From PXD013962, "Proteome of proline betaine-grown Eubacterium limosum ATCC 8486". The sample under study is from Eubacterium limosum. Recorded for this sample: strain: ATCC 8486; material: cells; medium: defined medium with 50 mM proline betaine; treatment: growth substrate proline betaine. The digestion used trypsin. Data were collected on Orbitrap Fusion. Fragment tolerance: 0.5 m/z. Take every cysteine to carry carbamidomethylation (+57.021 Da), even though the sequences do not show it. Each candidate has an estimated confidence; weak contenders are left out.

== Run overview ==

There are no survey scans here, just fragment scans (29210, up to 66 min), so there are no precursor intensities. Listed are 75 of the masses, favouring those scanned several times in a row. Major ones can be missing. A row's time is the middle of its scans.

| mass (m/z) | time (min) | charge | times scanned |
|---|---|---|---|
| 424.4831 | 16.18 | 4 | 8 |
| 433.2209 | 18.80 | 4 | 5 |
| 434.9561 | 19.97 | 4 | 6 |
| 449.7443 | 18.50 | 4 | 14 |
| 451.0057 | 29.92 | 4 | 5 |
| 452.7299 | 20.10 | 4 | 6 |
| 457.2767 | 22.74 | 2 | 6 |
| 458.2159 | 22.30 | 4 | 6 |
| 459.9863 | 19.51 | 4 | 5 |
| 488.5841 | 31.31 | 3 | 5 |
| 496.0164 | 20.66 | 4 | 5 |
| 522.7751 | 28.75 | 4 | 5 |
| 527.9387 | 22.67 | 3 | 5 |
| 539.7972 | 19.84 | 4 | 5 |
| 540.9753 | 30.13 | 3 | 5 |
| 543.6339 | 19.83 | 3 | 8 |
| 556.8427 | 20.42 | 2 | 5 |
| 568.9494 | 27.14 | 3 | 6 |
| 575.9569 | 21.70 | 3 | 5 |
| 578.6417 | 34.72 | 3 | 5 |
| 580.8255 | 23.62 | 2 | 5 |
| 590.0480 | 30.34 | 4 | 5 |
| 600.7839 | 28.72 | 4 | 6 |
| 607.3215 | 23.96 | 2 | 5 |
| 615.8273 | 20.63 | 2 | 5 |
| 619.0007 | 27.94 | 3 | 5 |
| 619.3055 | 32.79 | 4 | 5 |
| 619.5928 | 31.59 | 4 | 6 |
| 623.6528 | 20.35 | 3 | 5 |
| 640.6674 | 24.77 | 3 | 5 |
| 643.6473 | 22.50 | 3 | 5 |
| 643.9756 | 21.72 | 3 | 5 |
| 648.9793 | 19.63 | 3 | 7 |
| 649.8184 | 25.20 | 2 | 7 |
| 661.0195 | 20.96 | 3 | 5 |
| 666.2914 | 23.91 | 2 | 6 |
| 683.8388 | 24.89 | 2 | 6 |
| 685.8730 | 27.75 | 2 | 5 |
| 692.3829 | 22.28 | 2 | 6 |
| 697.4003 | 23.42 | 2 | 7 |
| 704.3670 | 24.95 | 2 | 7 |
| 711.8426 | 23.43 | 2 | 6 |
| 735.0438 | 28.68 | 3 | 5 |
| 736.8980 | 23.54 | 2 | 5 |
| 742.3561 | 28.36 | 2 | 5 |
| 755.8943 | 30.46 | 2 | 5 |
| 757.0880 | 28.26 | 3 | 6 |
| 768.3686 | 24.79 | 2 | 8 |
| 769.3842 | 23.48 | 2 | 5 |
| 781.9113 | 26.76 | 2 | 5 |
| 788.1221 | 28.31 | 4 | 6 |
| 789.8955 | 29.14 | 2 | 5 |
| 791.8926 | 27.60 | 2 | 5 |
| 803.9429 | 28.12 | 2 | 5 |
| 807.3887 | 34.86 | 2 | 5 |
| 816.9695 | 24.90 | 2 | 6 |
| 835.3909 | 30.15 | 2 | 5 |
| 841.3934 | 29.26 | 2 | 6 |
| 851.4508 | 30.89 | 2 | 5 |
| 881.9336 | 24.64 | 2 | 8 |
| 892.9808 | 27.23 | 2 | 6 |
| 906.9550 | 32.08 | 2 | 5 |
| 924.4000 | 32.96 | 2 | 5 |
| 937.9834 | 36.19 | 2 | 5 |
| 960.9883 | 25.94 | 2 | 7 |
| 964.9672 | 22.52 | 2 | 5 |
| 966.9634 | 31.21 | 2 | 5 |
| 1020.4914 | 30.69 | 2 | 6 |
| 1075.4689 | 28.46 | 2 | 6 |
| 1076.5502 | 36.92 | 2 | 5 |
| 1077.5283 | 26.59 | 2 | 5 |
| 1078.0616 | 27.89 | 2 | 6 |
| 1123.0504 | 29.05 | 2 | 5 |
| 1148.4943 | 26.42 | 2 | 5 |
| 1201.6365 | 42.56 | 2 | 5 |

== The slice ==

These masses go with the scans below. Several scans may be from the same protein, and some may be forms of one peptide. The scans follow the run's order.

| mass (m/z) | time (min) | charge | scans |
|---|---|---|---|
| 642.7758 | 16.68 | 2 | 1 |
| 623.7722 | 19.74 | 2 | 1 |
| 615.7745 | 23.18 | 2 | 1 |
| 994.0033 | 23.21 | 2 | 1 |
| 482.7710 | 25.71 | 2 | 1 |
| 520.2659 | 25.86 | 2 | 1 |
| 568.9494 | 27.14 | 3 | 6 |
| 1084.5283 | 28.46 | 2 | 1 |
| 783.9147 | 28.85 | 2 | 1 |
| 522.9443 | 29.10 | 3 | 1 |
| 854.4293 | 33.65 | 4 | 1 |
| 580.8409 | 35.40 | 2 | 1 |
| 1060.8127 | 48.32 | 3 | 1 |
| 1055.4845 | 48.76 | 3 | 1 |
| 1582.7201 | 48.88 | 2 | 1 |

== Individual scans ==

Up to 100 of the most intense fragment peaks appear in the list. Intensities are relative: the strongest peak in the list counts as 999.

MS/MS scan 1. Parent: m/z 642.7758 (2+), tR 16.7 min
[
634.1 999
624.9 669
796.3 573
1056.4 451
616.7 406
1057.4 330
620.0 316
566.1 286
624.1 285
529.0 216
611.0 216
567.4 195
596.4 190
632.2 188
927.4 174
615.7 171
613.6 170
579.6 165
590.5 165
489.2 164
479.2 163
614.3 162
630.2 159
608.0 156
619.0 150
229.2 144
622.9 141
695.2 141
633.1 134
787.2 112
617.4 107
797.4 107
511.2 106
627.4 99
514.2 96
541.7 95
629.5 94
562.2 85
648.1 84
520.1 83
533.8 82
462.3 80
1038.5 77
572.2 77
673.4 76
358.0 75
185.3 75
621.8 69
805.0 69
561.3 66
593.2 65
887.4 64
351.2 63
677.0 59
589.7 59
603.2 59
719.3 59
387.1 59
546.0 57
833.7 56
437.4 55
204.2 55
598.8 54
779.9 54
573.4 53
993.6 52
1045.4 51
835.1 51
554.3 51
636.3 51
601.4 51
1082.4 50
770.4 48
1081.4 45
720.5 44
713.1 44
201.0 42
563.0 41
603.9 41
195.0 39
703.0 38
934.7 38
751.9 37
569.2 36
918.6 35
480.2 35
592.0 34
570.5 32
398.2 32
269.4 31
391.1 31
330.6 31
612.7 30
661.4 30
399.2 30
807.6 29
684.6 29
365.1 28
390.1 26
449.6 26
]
Ranked matches:
1. VEEMTESQM[+15.9949]GK [0.99]
Peak annotations:
ion	m/z
y2	204.2
b2	229.2
y3	351.2
y4-NH3	462.3
y4	479.2
y4 iso1	480.2
b4	489.2
b5-H2O	572.2
prec-H2O(2+)	634.1
y6	695.2
b6	719.3
y7	796.3
y7 iso1	797.4
y8	927.4
y9-H2O	1038.5
y9	1056.4
y9 iso1	1057.4
b9	1081.4

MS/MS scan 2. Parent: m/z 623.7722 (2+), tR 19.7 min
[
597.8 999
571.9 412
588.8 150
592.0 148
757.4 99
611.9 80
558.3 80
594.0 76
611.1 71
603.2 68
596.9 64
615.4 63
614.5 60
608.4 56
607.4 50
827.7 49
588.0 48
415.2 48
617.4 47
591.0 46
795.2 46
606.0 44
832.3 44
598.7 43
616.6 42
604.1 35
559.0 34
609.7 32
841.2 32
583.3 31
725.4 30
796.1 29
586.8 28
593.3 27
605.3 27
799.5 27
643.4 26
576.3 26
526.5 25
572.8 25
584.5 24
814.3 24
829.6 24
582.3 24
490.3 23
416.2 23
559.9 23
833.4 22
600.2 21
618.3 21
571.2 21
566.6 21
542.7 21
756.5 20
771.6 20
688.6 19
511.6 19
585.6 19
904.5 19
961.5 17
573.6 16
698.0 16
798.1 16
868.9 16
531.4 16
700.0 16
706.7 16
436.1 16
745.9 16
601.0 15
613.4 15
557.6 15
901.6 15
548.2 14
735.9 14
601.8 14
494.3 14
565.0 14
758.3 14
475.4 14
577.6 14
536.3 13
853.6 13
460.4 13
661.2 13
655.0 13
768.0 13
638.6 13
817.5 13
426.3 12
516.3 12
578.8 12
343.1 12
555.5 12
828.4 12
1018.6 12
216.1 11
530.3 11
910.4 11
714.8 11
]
Ranked matches:
1. MPGGM[+15.9949]PGGMPGNK [0.85]
Peak annotations:
ion	m/z
y4	415.2
b5	490.3
y6	603.2
y6 iso1	604.1
y8	757.4
y8 iso1	758.3
b9-H2O	814.3
b9	832.3
b9 iso1	833.4

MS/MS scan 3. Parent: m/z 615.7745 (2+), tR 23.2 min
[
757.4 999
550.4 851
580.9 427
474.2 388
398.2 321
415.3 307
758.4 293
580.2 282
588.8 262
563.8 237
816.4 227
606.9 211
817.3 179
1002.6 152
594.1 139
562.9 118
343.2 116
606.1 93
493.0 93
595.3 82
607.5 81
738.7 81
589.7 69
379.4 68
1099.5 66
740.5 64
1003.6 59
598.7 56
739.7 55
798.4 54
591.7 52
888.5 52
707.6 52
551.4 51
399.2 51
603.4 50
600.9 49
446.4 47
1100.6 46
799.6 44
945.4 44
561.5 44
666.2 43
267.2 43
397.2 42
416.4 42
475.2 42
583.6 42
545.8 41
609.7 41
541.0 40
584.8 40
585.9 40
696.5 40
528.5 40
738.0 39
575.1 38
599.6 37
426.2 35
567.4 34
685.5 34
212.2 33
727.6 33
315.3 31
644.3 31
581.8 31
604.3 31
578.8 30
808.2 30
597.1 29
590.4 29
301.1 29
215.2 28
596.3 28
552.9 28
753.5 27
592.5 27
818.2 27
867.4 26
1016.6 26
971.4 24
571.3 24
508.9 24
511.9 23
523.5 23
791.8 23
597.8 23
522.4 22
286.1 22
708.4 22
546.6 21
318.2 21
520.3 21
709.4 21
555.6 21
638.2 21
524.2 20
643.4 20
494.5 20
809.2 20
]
Against scan 2, the neutral mass is about 16.00 Da lighter. The peaks in common include scan 2's y4, y6 and y8. Moved by the same mass: that scan's b5 to 474.2, b9 to 816.4.
Ranked matches:
1. MPGGMPGGMPGNK [0.99]
Peak annotations:
ion	m/z
b3	286.1
a4	315.3
y3	318.2
b4	343.2
y4	415.3
y4 iso1	416.4
b5	474.2
b5 iso1	475.2
y12(2+)	550.4
b6	571.3
y6	603.4
prec-H2O(2+)	606.9
y8	757.4
y8 iso1	758.4
b9-H2O	798.4
b9	816.4
y9	888.5
y10	945.4
y11	1002.6
y11 iso1	1003.6
y12	1099.5
y12 iso1	1100.6

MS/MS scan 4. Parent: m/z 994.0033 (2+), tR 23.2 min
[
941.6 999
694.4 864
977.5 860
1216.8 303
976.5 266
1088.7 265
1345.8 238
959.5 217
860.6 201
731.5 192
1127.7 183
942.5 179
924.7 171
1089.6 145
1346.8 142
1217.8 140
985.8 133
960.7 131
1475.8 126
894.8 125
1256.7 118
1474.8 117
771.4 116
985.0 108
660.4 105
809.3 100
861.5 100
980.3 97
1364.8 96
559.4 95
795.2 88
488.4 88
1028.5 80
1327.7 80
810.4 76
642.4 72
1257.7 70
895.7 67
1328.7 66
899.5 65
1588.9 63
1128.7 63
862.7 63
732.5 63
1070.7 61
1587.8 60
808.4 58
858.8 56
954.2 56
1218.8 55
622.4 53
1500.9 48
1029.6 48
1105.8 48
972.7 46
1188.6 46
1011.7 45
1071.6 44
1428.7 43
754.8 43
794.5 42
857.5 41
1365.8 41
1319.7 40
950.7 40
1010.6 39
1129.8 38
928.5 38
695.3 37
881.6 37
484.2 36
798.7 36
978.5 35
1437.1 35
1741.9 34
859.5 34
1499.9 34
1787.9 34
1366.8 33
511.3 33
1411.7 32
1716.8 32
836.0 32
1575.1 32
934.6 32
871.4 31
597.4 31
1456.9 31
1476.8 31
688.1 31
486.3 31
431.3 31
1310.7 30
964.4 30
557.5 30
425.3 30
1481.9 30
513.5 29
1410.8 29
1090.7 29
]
Ranked matches:
1. AQAELEEKEVEATAGGGAVK [0.99]
Peak annotations:
ion	m/z
y5	431.3
y6	488.4
b5	513.5
y7	559.4
y8	660.4
y9	731.5
y9 iso1	732.5
b7	771.4
y10	860.6
y10 iso1	861.5
b8-H2O	881.6
y18(2+)	894.8
b8	899.5
y11-H2O	941.6
y11-H2O iso1	942.5
y11	959.5
prec-H2O(2+)	985.0
b9-H2O	1010.6
b9	1028.5
b9 iso1	1029.6
y12-H2O	1070.7
y12	1088.7
y12 iso1	1089.6
b10	1127.7
b10 iso1	1128.7
y13	1216.8
y13 iso1	1217.8
b11	1256.7
b11 iso1	1257.7
b12-NH3	1310.7
y14	1345.8
y14 iso1	1346.8
b13-H2O	1410.8
b13-NH3	1411.7
b13	1428.7
y15-H2O	1456.9
y15	1474.8
y15 iso1	1475.8
b14-H2O	1481.9
b14	1499.9
y16	1587.8
y16 iso1	1588.9
b18	1741.9
y18	1787.9

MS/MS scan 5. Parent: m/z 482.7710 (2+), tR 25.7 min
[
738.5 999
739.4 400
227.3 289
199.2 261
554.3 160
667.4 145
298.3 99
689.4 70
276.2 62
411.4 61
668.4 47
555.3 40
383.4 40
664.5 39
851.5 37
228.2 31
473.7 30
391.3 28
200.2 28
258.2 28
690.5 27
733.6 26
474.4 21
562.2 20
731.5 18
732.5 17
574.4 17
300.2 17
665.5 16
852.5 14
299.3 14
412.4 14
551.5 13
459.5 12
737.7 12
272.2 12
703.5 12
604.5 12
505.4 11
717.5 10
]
Ranked matches:
1. LLALYDEK [0.99]
Peak annotations:
ion	m/z
a2	199.2
b2	227.3
y2-H2O	258.2
y2	276.2
b3	298.3
a4	383.4
y3	391.3
b4	411.4
b4 iso1	412.4
y4	554.3
y4 iso1	555.3
b5	574.4
y5	667.4
y5 iso1	668.4
b6	689.4
b6 iso1	690.5
y6	738.5
y6 iso1	739.4
y7	851.5
y7 iso1	852.5

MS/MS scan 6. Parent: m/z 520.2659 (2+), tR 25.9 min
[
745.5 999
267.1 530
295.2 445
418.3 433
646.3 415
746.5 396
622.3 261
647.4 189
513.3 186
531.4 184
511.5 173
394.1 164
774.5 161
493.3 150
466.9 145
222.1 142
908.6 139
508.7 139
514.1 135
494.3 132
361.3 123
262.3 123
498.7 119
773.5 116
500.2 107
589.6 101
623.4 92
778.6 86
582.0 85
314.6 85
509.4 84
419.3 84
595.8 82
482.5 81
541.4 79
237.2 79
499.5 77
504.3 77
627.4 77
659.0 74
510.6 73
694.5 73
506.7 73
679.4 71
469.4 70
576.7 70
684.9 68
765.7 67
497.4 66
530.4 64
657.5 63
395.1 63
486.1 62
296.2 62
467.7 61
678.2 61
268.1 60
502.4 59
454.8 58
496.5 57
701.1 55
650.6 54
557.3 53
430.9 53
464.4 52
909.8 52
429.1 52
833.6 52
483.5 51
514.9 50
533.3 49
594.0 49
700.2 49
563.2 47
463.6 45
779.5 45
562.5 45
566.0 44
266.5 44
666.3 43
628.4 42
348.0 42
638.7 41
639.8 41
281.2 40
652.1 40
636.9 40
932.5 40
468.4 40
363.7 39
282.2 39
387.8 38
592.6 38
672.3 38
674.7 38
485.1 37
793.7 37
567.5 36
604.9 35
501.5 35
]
Ranked matches:
1. MYVDIGVSR [0.99]
Peak annotations:
ion	m/z
y2	262.3
a2	267.1
b2	295.2
y3	361.3
b3	394.1
y4	418.3
y4 iso1	419.3
b4	509.4
prec-H2O(2+)	511.5
y5-H2O	513.3
y5	531.4
b5	622.3
b5 iso1	623.4
y6	646.3
y6 iso1	647.4
b6	679.4
y7	745.5
y7 iso1	746.5
b7	778.6
b7 iso1	779.5
y8	908.6
y8 iso1	909.8

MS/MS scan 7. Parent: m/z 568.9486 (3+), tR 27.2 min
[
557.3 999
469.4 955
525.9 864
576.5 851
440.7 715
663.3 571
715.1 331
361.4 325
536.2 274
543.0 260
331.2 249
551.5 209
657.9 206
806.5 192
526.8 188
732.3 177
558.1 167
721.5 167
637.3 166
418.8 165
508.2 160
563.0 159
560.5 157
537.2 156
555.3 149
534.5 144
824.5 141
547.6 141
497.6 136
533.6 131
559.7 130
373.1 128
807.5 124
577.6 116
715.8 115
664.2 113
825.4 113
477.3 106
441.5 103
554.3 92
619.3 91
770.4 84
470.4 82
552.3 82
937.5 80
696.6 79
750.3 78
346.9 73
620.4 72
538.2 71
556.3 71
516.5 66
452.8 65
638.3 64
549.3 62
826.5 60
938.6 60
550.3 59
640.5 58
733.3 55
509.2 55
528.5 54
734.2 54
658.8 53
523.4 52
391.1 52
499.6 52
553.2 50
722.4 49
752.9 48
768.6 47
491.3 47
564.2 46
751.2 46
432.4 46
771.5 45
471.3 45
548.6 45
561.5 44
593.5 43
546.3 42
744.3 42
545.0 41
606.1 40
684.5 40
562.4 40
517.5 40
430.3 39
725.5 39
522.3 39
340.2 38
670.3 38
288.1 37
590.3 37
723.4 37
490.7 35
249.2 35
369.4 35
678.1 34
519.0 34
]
Ranked matches: no confident match

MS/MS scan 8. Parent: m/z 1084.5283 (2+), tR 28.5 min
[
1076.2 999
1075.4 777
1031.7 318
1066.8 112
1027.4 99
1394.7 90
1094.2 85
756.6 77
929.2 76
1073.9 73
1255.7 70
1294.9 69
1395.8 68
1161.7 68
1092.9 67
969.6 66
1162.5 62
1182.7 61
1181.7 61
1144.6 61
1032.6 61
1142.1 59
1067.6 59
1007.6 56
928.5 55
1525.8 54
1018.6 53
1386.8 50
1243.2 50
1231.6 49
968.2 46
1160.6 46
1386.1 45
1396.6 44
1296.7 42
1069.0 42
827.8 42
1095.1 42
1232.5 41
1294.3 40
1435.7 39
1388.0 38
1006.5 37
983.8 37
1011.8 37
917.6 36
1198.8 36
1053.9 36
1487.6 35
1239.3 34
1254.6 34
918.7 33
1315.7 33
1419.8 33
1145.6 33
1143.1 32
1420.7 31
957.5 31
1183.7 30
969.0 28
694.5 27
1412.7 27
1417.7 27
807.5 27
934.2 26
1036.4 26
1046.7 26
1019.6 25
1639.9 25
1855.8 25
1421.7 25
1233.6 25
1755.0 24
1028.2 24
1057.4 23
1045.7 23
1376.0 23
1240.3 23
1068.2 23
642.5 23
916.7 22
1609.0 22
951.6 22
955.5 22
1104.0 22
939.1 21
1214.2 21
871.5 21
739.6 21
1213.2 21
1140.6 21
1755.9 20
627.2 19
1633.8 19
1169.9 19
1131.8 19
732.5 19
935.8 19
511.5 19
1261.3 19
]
Ranked matches:
1. QGVKDDETIYFDNPVEVAK with an M+1 precursor [0.99]
Peak annotations:
ion	m/z
b5-NH3	511.5
y6	642.5
y7-NH3	739.6
y7	756.6
y8	871.5
b9-NH3	969.6
y9	1018.6
y9 iso1	1019.6
prec-H2O(2+)	1075.4
b10-H2O	1131.8
y10	1181.7
y11	1294.9
b11	1296.7
b12-NH3	1394.7
b13	1525.8
y14	1639.9
y15	1755.0
y15 iso1	1755.9

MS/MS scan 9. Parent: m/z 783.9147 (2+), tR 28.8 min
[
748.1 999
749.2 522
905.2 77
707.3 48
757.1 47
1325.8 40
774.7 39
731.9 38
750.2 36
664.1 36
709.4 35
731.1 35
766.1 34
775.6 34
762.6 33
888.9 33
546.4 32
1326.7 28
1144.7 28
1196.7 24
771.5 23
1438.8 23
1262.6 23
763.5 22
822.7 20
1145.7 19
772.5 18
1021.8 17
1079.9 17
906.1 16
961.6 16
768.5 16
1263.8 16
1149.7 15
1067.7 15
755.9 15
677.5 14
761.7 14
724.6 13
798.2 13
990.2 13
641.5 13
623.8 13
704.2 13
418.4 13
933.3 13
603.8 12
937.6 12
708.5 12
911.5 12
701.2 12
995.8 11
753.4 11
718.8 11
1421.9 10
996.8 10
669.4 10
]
Ranked matches:
1. KLEEMNLYGAITGK [0.90]
Peak annotations:
ion	m/z
y6	546.4
y7	709.4
y8	822.7
y11	1196.7
b11	1262.6
y12	1325.8
y12 iso1	1326.7
y13	1438.8

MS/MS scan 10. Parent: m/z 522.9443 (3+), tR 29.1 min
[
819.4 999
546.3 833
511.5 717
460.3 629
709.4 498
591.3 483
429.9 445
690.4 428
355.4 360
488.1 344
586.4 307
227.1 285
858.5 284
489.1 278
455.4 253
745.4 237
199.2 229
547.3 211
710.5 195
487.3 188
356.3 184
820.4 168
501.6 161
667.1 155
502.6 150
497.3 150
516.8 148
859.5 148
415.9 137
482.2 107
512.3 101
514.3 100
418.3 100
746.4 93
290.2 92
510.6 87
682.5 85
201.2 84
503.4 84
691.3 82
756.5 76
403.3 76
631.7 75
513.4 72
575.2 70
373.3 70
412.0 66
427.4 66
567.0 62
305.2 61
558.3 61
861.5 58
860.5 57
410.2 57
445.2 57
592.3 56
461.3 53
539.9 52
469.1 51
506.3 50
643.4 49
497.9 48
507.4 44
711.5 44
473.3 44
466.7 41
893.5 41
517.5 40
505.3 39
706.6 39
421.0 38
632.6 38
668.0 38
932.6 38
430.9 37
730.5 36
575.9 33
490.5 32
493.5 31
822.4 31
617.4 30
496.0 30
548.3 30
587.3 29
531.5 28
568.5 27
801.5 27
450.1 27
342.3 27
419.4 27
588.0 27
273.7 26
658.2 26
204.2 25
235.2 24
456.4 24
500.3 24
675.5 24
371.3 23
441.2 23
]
The same neutral mass as scan 9, in a different charge state and at about the same time. The peaks in common include scan 9's y6, y7 and y8.
Ranked matches:
1. KLEEMNLYGAITGK [0.99]
Peak annotations:
ion	m/z
y2	204.2
y3	305.2
y7(2+)	355.4
b3	371.3
y4	418.3
y4 iso1	419.4
b7(2+)	429.9
b4-H2O	482.2
b4	500.3
b8(2+)	511.5
y6	546.3
y6 iso1	547.3
b12(2+)	682.5
y7	709.4
y7 iso1	710.5
b6	745.4
b6 iso1	746.4
y8	822.4
b7	858.5
b7 iso1	859.5

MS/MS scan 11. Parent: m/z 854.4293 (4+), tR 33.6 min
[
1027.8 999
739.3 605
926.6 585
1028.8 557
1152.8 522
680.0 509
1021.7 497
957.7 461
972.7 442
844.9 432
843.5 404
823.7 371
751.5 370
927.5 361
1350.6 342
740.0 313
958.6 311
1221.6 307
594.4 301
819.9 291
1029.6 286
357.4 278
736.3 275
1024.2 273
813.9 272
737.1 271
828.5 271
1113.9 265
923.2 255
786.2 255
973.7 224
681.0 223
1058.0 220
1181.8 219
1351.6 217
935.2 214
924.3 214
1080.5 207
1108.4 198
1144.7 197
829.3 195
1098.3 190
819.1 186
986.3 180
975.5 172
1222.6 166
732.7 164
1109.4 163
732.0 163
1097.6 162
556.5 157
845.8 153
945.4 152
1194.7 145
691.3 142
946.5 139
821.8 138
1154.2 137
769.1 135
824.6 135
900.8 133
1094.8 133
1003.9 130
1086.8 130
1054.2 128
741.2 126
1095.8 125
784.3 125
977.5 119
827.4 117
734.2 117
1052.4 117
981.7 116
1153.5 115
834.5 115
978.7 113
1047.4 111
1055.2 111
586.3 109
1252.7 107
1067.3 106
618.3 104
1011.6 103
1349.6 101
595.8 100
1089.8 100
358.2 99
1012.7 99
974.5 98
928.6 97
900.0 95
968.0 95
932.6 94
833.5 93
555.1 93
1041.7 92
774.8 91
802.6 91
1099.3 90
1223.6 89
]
Ranked matches:
1. RWESEGAEYLHLVDLDGAFDGKPQNLEVVK [0.99]
Peak annotations:
ion	m/z
b11(2+)	680.0
b12(2+)	736.3
y14(2+)	751.5
b14(2+)	843.5
b15(2+)	900.0
y17(2+)	923.2
y8	926.6
y8 iso1	927.5
b8	945.4
b16(2+)	957.7
y18(2+)	972.7
b17(2+)	986.3
b18(2+)	1021.7
y20(2+)	1097.6
b9	1108.4
b9 iso1	1109.4
b20(2+)	1152.8
y21(2+)	1154.2
b10	1221.6
b10 iso1	1222.6

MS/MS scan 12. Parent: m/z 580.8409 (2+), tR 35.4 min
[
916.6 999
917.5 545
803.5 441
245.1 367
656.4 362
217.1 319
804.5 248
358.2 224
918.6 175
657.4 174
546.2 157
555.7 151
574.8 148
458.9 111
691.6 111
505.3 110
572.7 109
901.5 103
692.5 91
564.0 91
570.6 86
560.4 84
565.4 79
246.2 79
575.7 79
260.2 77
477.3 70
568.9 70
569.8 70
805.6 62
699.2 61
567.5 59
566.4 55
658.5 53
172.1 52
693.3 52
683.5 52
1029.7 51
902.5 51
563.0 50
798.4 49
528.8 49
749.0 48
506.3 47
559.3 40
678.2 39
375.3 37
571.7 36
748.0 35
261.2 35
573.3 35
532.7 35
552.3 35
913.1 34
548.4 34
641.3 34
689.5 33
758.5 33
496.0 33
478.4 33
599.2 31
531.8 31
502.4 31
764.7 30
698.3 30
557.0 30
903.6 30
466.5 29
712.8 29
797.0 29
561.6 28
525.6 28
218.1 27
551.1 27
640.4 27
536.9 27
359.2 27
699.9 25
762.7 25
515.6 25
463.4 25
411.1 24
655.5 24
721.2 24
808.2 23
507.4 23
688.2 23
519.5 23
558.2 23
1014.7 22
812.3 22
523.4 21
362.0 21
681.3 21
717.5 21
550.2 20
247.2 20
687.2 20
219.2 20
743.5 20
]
Ranked matches:
1. MIIFPAIDIK [0.99]
Peak annotations:
ion	m/z
a2	217.1
b2	245.1
y2	260.2
b3	358.2
b3 iso1	359.2
y3	375.3
y8(2+)	458.9
a4	477.3
b4	505.3
b4 iso1	506.3
y5	559.3
prec-NH3(2+)	572.7
y6	656.4
y6 iso1	657.4
y7	803.5
y7 iso1	804.5
b8	901.5
b8 iso1	902.5
y8	916.6
y8 iso1	917.5
y9	1029.7

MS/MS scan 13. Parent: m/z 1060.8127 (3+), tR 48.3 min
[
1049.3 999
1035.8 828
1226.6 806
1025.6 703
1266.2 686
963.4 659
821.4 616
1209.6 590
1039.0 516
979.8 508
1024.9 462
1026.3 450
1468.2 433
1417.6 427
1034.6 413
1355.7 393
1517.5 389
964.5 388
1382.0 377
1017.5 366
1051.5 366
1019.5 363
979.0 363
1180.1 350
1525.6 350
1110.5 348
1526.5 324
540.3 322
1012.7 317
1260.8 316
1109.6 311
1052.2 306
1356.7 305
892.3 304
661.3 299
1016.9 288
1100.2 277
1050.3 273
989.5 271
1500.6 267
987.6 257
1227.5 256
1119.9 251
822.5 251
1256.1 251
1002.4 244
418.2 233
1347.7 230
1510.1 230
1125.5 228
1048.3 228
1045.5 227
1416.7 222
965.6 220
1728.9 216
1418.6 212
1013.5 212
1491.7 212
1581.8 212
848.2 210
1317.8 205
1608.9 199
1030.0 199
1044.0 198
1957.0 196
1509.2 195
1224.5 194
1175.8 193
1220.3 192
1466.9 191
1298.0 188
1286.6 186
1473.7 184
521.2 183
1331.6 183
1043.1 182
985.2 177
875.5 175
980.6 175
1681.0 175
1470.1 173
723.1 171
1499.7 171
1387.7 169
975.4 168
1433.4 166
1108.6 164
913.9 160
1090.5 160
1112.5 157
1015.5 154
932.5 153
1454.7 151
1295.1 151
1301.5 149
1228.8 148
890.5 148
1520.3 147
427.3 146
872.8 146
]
Ranked matches:
1. IDPDVIDEDDVEMLEDLIM[+15.9949]AACNEALSK with an M+1 precursor [0.30]
Peak annotations:
ion	m/z
y4	418.2
b5	540.3
y6	661.3
y7	821.4
y7 iso1	822.5
y8	892.3
y9	963.4
y9 iso1	964.5
b17(2+)	979.0
b9	1012.7
b9 iso1	1013.5
b18(2+)	1035.8
b19-H2O(2+)	1100.2
y10	1110.5
b21(2+)	1180.1
b11	1226.6
b11 iso1	1227.5
b12	1355.7
b12 iso1	1356.7
b24(2+)	1382.0
b26(2+)	1473.7
b27(2+)	1517.5
b14-H2O	1581.8
b15	1728.9
b17	1957.0

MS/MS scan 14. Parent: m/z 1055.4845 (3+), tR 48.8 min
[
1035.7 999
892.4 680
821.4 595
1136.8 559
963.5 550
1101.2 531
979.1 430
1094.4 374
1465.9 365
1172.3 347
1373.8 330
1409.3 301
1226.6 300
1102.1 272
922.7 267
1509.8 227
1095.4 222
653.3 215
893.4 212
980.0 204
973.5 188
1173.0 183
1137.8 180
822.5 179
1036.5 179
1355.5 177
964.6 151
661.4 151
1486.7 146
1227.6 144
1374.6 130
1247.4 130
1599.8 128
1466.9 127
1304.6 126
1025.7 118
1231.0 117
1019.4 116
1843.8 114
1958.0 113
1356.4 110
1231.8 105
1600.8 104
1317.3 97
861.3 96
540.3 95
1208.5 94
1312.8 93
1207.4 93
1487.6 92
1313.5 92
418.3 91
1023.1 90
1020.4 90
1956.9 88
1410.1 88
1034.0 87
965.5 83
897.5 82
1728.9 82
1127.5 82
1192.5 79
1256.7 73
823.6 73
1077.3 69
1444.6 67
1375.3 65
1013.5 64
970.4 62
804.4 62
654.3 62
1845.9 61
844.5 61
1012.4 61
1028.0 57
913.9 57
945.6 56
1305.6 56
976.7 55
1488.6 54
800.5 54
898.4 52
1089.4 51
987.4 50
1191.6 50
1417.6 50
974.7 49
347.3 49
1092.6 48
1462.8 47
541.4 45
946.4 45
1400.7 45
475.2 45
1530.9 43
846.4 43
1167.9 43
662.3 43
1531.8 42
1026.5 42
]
Ranked matches:
1. IDPDVIDEDDVEMLEDLIMAACNEALSK with an M+1 precursor [0.99]
Peak annotations:
ion	m/z
y3	347.3
y4	418.3
b5	540.3
b5 iso1	541.4
b6	653.3
b6 iso1	654.3
y6	661.4
y6 iso1	662.3
b14(2+)	800.5
y7-NH3	804.4
y7	821.4
y7 iso1	822.5
y8	892.4
y8 iso1	893.4
b8	897.5
b8 iso1	898.4
b16(2+)	922.7
y9	963.5
y9 iso1	964.6
b17(2+)	979.1
b9	1012.4
y18(2+)	1019.4
b18(2+)	1035.7
y10	1094.4
y10 iso1	1095.4
b19(2+)	1101.2
b10	1127.5
b20(2+)	1136.8
b21(2+)	1172.3
b11-H2O	1208.5
b11	1226.6
b11 iso1	1227.6
y23(2+)	1312.8
b12	1355.5
b12 iso1	1356.4
b24(2+)	1373.8
b25(2+)	1409.3
y13-H2O	1417.6
b26(2+)	1465.9
b13	1486.7
b13 iso1	1487.6
b14	1599.8
b14 iso1	1600.8
b16	1843.8
b17	1956.9
b17 iso1	1958.0

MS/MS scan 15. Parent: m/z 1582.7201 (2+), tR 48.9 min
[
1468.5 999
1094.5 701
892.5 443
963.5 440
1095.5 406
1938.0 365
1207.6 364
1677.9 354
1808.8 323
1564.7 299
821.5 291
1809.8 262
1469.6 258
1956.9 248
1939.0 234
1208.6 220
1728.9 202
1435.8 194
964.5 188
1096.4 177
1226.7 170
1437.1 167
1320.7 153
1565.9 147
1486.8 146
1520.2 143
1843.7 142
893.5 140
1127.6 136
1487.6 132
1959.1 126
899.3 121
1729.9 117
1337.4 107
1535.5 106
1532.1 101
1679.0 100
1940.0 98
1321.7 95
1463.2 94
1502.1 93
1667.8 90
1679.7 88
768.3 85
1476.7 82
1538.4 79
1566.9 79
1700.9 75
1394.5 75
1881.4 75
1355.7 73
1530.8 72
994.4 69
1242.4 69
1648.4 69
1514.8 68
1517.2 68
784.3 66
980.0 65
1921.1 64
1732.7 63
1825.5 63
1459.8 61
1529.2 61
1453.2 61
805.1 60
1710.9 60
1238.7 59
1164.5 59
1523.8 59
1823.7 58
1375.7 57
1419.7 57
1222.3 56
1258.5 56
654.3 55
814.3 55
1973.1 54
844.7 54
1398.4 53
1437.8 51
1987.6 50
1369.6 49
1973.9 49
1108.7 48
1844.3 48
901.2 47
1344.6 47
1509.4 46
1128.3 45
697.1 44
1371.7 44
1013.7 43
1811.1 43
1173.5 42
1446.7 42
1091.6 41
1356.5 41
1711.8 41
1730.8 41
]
Ranked matches:
1. IDPDVIDEDDVEMLEDLIMAACNEALSK with an M+1 precursor [0.99]
Peak annotations:
ion	m/z
b7	768.3
y7	821.5
y8	892.5
y8 iso1	893.5
y9	963.5
y9 iso1	964.5
b9-H2O	994.4
y10	1094.5
y10 iso1	1095.5
b10	1127.6
y11	1207.6
b11	1226.7
y12	1320.7
y12 iso1	1321.7
b12-H2O	1337.4
b12	1355.7
b12 iso1	1356.5
y25(2+)	1419.7
y13	1435.8
y26(2+)	1468.5
b13	1486.8
b13 iso1	1487.6
y14	1564.7
y14 iso1	1565.9
y15	1677.9
y15 iso1	1679.0
a15	1700.9
b15-H2O	1710.9
b15-H2O iso1	1711.8
b15	1728.9
b15 iso1	1729.9
y16	1808.8
y16 iso1	1809.8
b16	1843.7
y17	1938.0
y17 iso1	1939.0
b17	1956.9

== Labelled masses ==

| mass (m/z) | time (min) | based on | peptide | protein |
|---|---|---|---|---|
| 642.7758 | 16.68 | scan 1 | VEEMTESQM[+15.9949]GK | Nucleoid-associated protein B2M23_11715 (A0A0U3FEL4) |
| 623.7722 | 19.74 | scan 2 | MPGGM[+15.9949]PGGMPGNK | Nucleoid-associated protein B2M23_11715 (A0A0U3FEL4) |
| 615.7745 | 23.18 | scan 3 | MPGGMPGGMPGNK | Nucleoid-associated protein B2M23_11715 (A0A0U3FEL4) |
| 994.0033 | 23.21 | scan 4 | AQAELEEKEVEATAGGGAVK | Nucleoid-associated protein B2M23_11715 (A0A0U3FEL4) |
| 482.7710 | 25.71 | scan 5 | LLALYDEK | hisA |
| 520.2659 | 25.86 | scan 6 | MYVDIGVSR | hisA |
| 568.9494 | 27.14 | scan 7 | unassigned | - |
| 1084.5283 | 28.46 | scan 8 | QGVKDDETIYFDNPVEVAK with an M+1 precursor | hisA |
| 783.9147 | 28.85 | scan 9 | KLEEMNLYGAITGK | hisA |
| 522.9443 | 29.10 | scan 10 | KLEEMNLYGAITGK | hisA |
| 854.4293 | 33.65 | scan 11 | RWESEGAEYLHLVDLDGAFDGKPQNLEVVK | hisA |
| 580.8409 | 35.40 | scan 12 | MIIFPAIDIK | hisA |
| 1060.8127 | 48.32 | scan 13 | IDPDVIDEDDVEMLEDLIM[+15.9949]AACNEALSK with an M+1 precursor (only a guess) | Nucleoid-associated protein B2M23_11715 (A0A0U3FEL4), if the peptide is right |
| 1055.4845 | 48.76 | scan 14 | IDPDVIDEDDVEMLEDLIMAACNEALSK with an M+1 precursor | Nucleoid-associated protein B2M23_11715 (A0A0U3FEL4) |
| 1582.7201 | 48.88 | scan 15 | IDPDVIDEDDVEMLEDLIMAACNEALSK with an M+1 precursor | Nucleoid-associated protein B2M23_11715 (A0A0U3FEL4) |

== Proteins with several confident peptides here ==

- Scans 1, 2, 3, 4, 14 and 15: 4 peptides of Nucleoid-associated protein B2M23_11715 (B2M23_11715, A0A0U3FEL4). These scans cover residues 7-19, 36-55 and 69-107 of its 116 residues. Scan 13 may belong here too.
- Scans 5, 6, 8, 9, 10, 11 and 12: 6 peptides of 1-(5-phosphoribosyl)-5-[(5-phosphoribosylamino)methylideneamino] imidazole-4-carboxamide isomerase (hisA, A0ABT5US75). These scans cover residues 1-10, 19-67, 91-99, 116-123 and 207-220 of its 237 residues.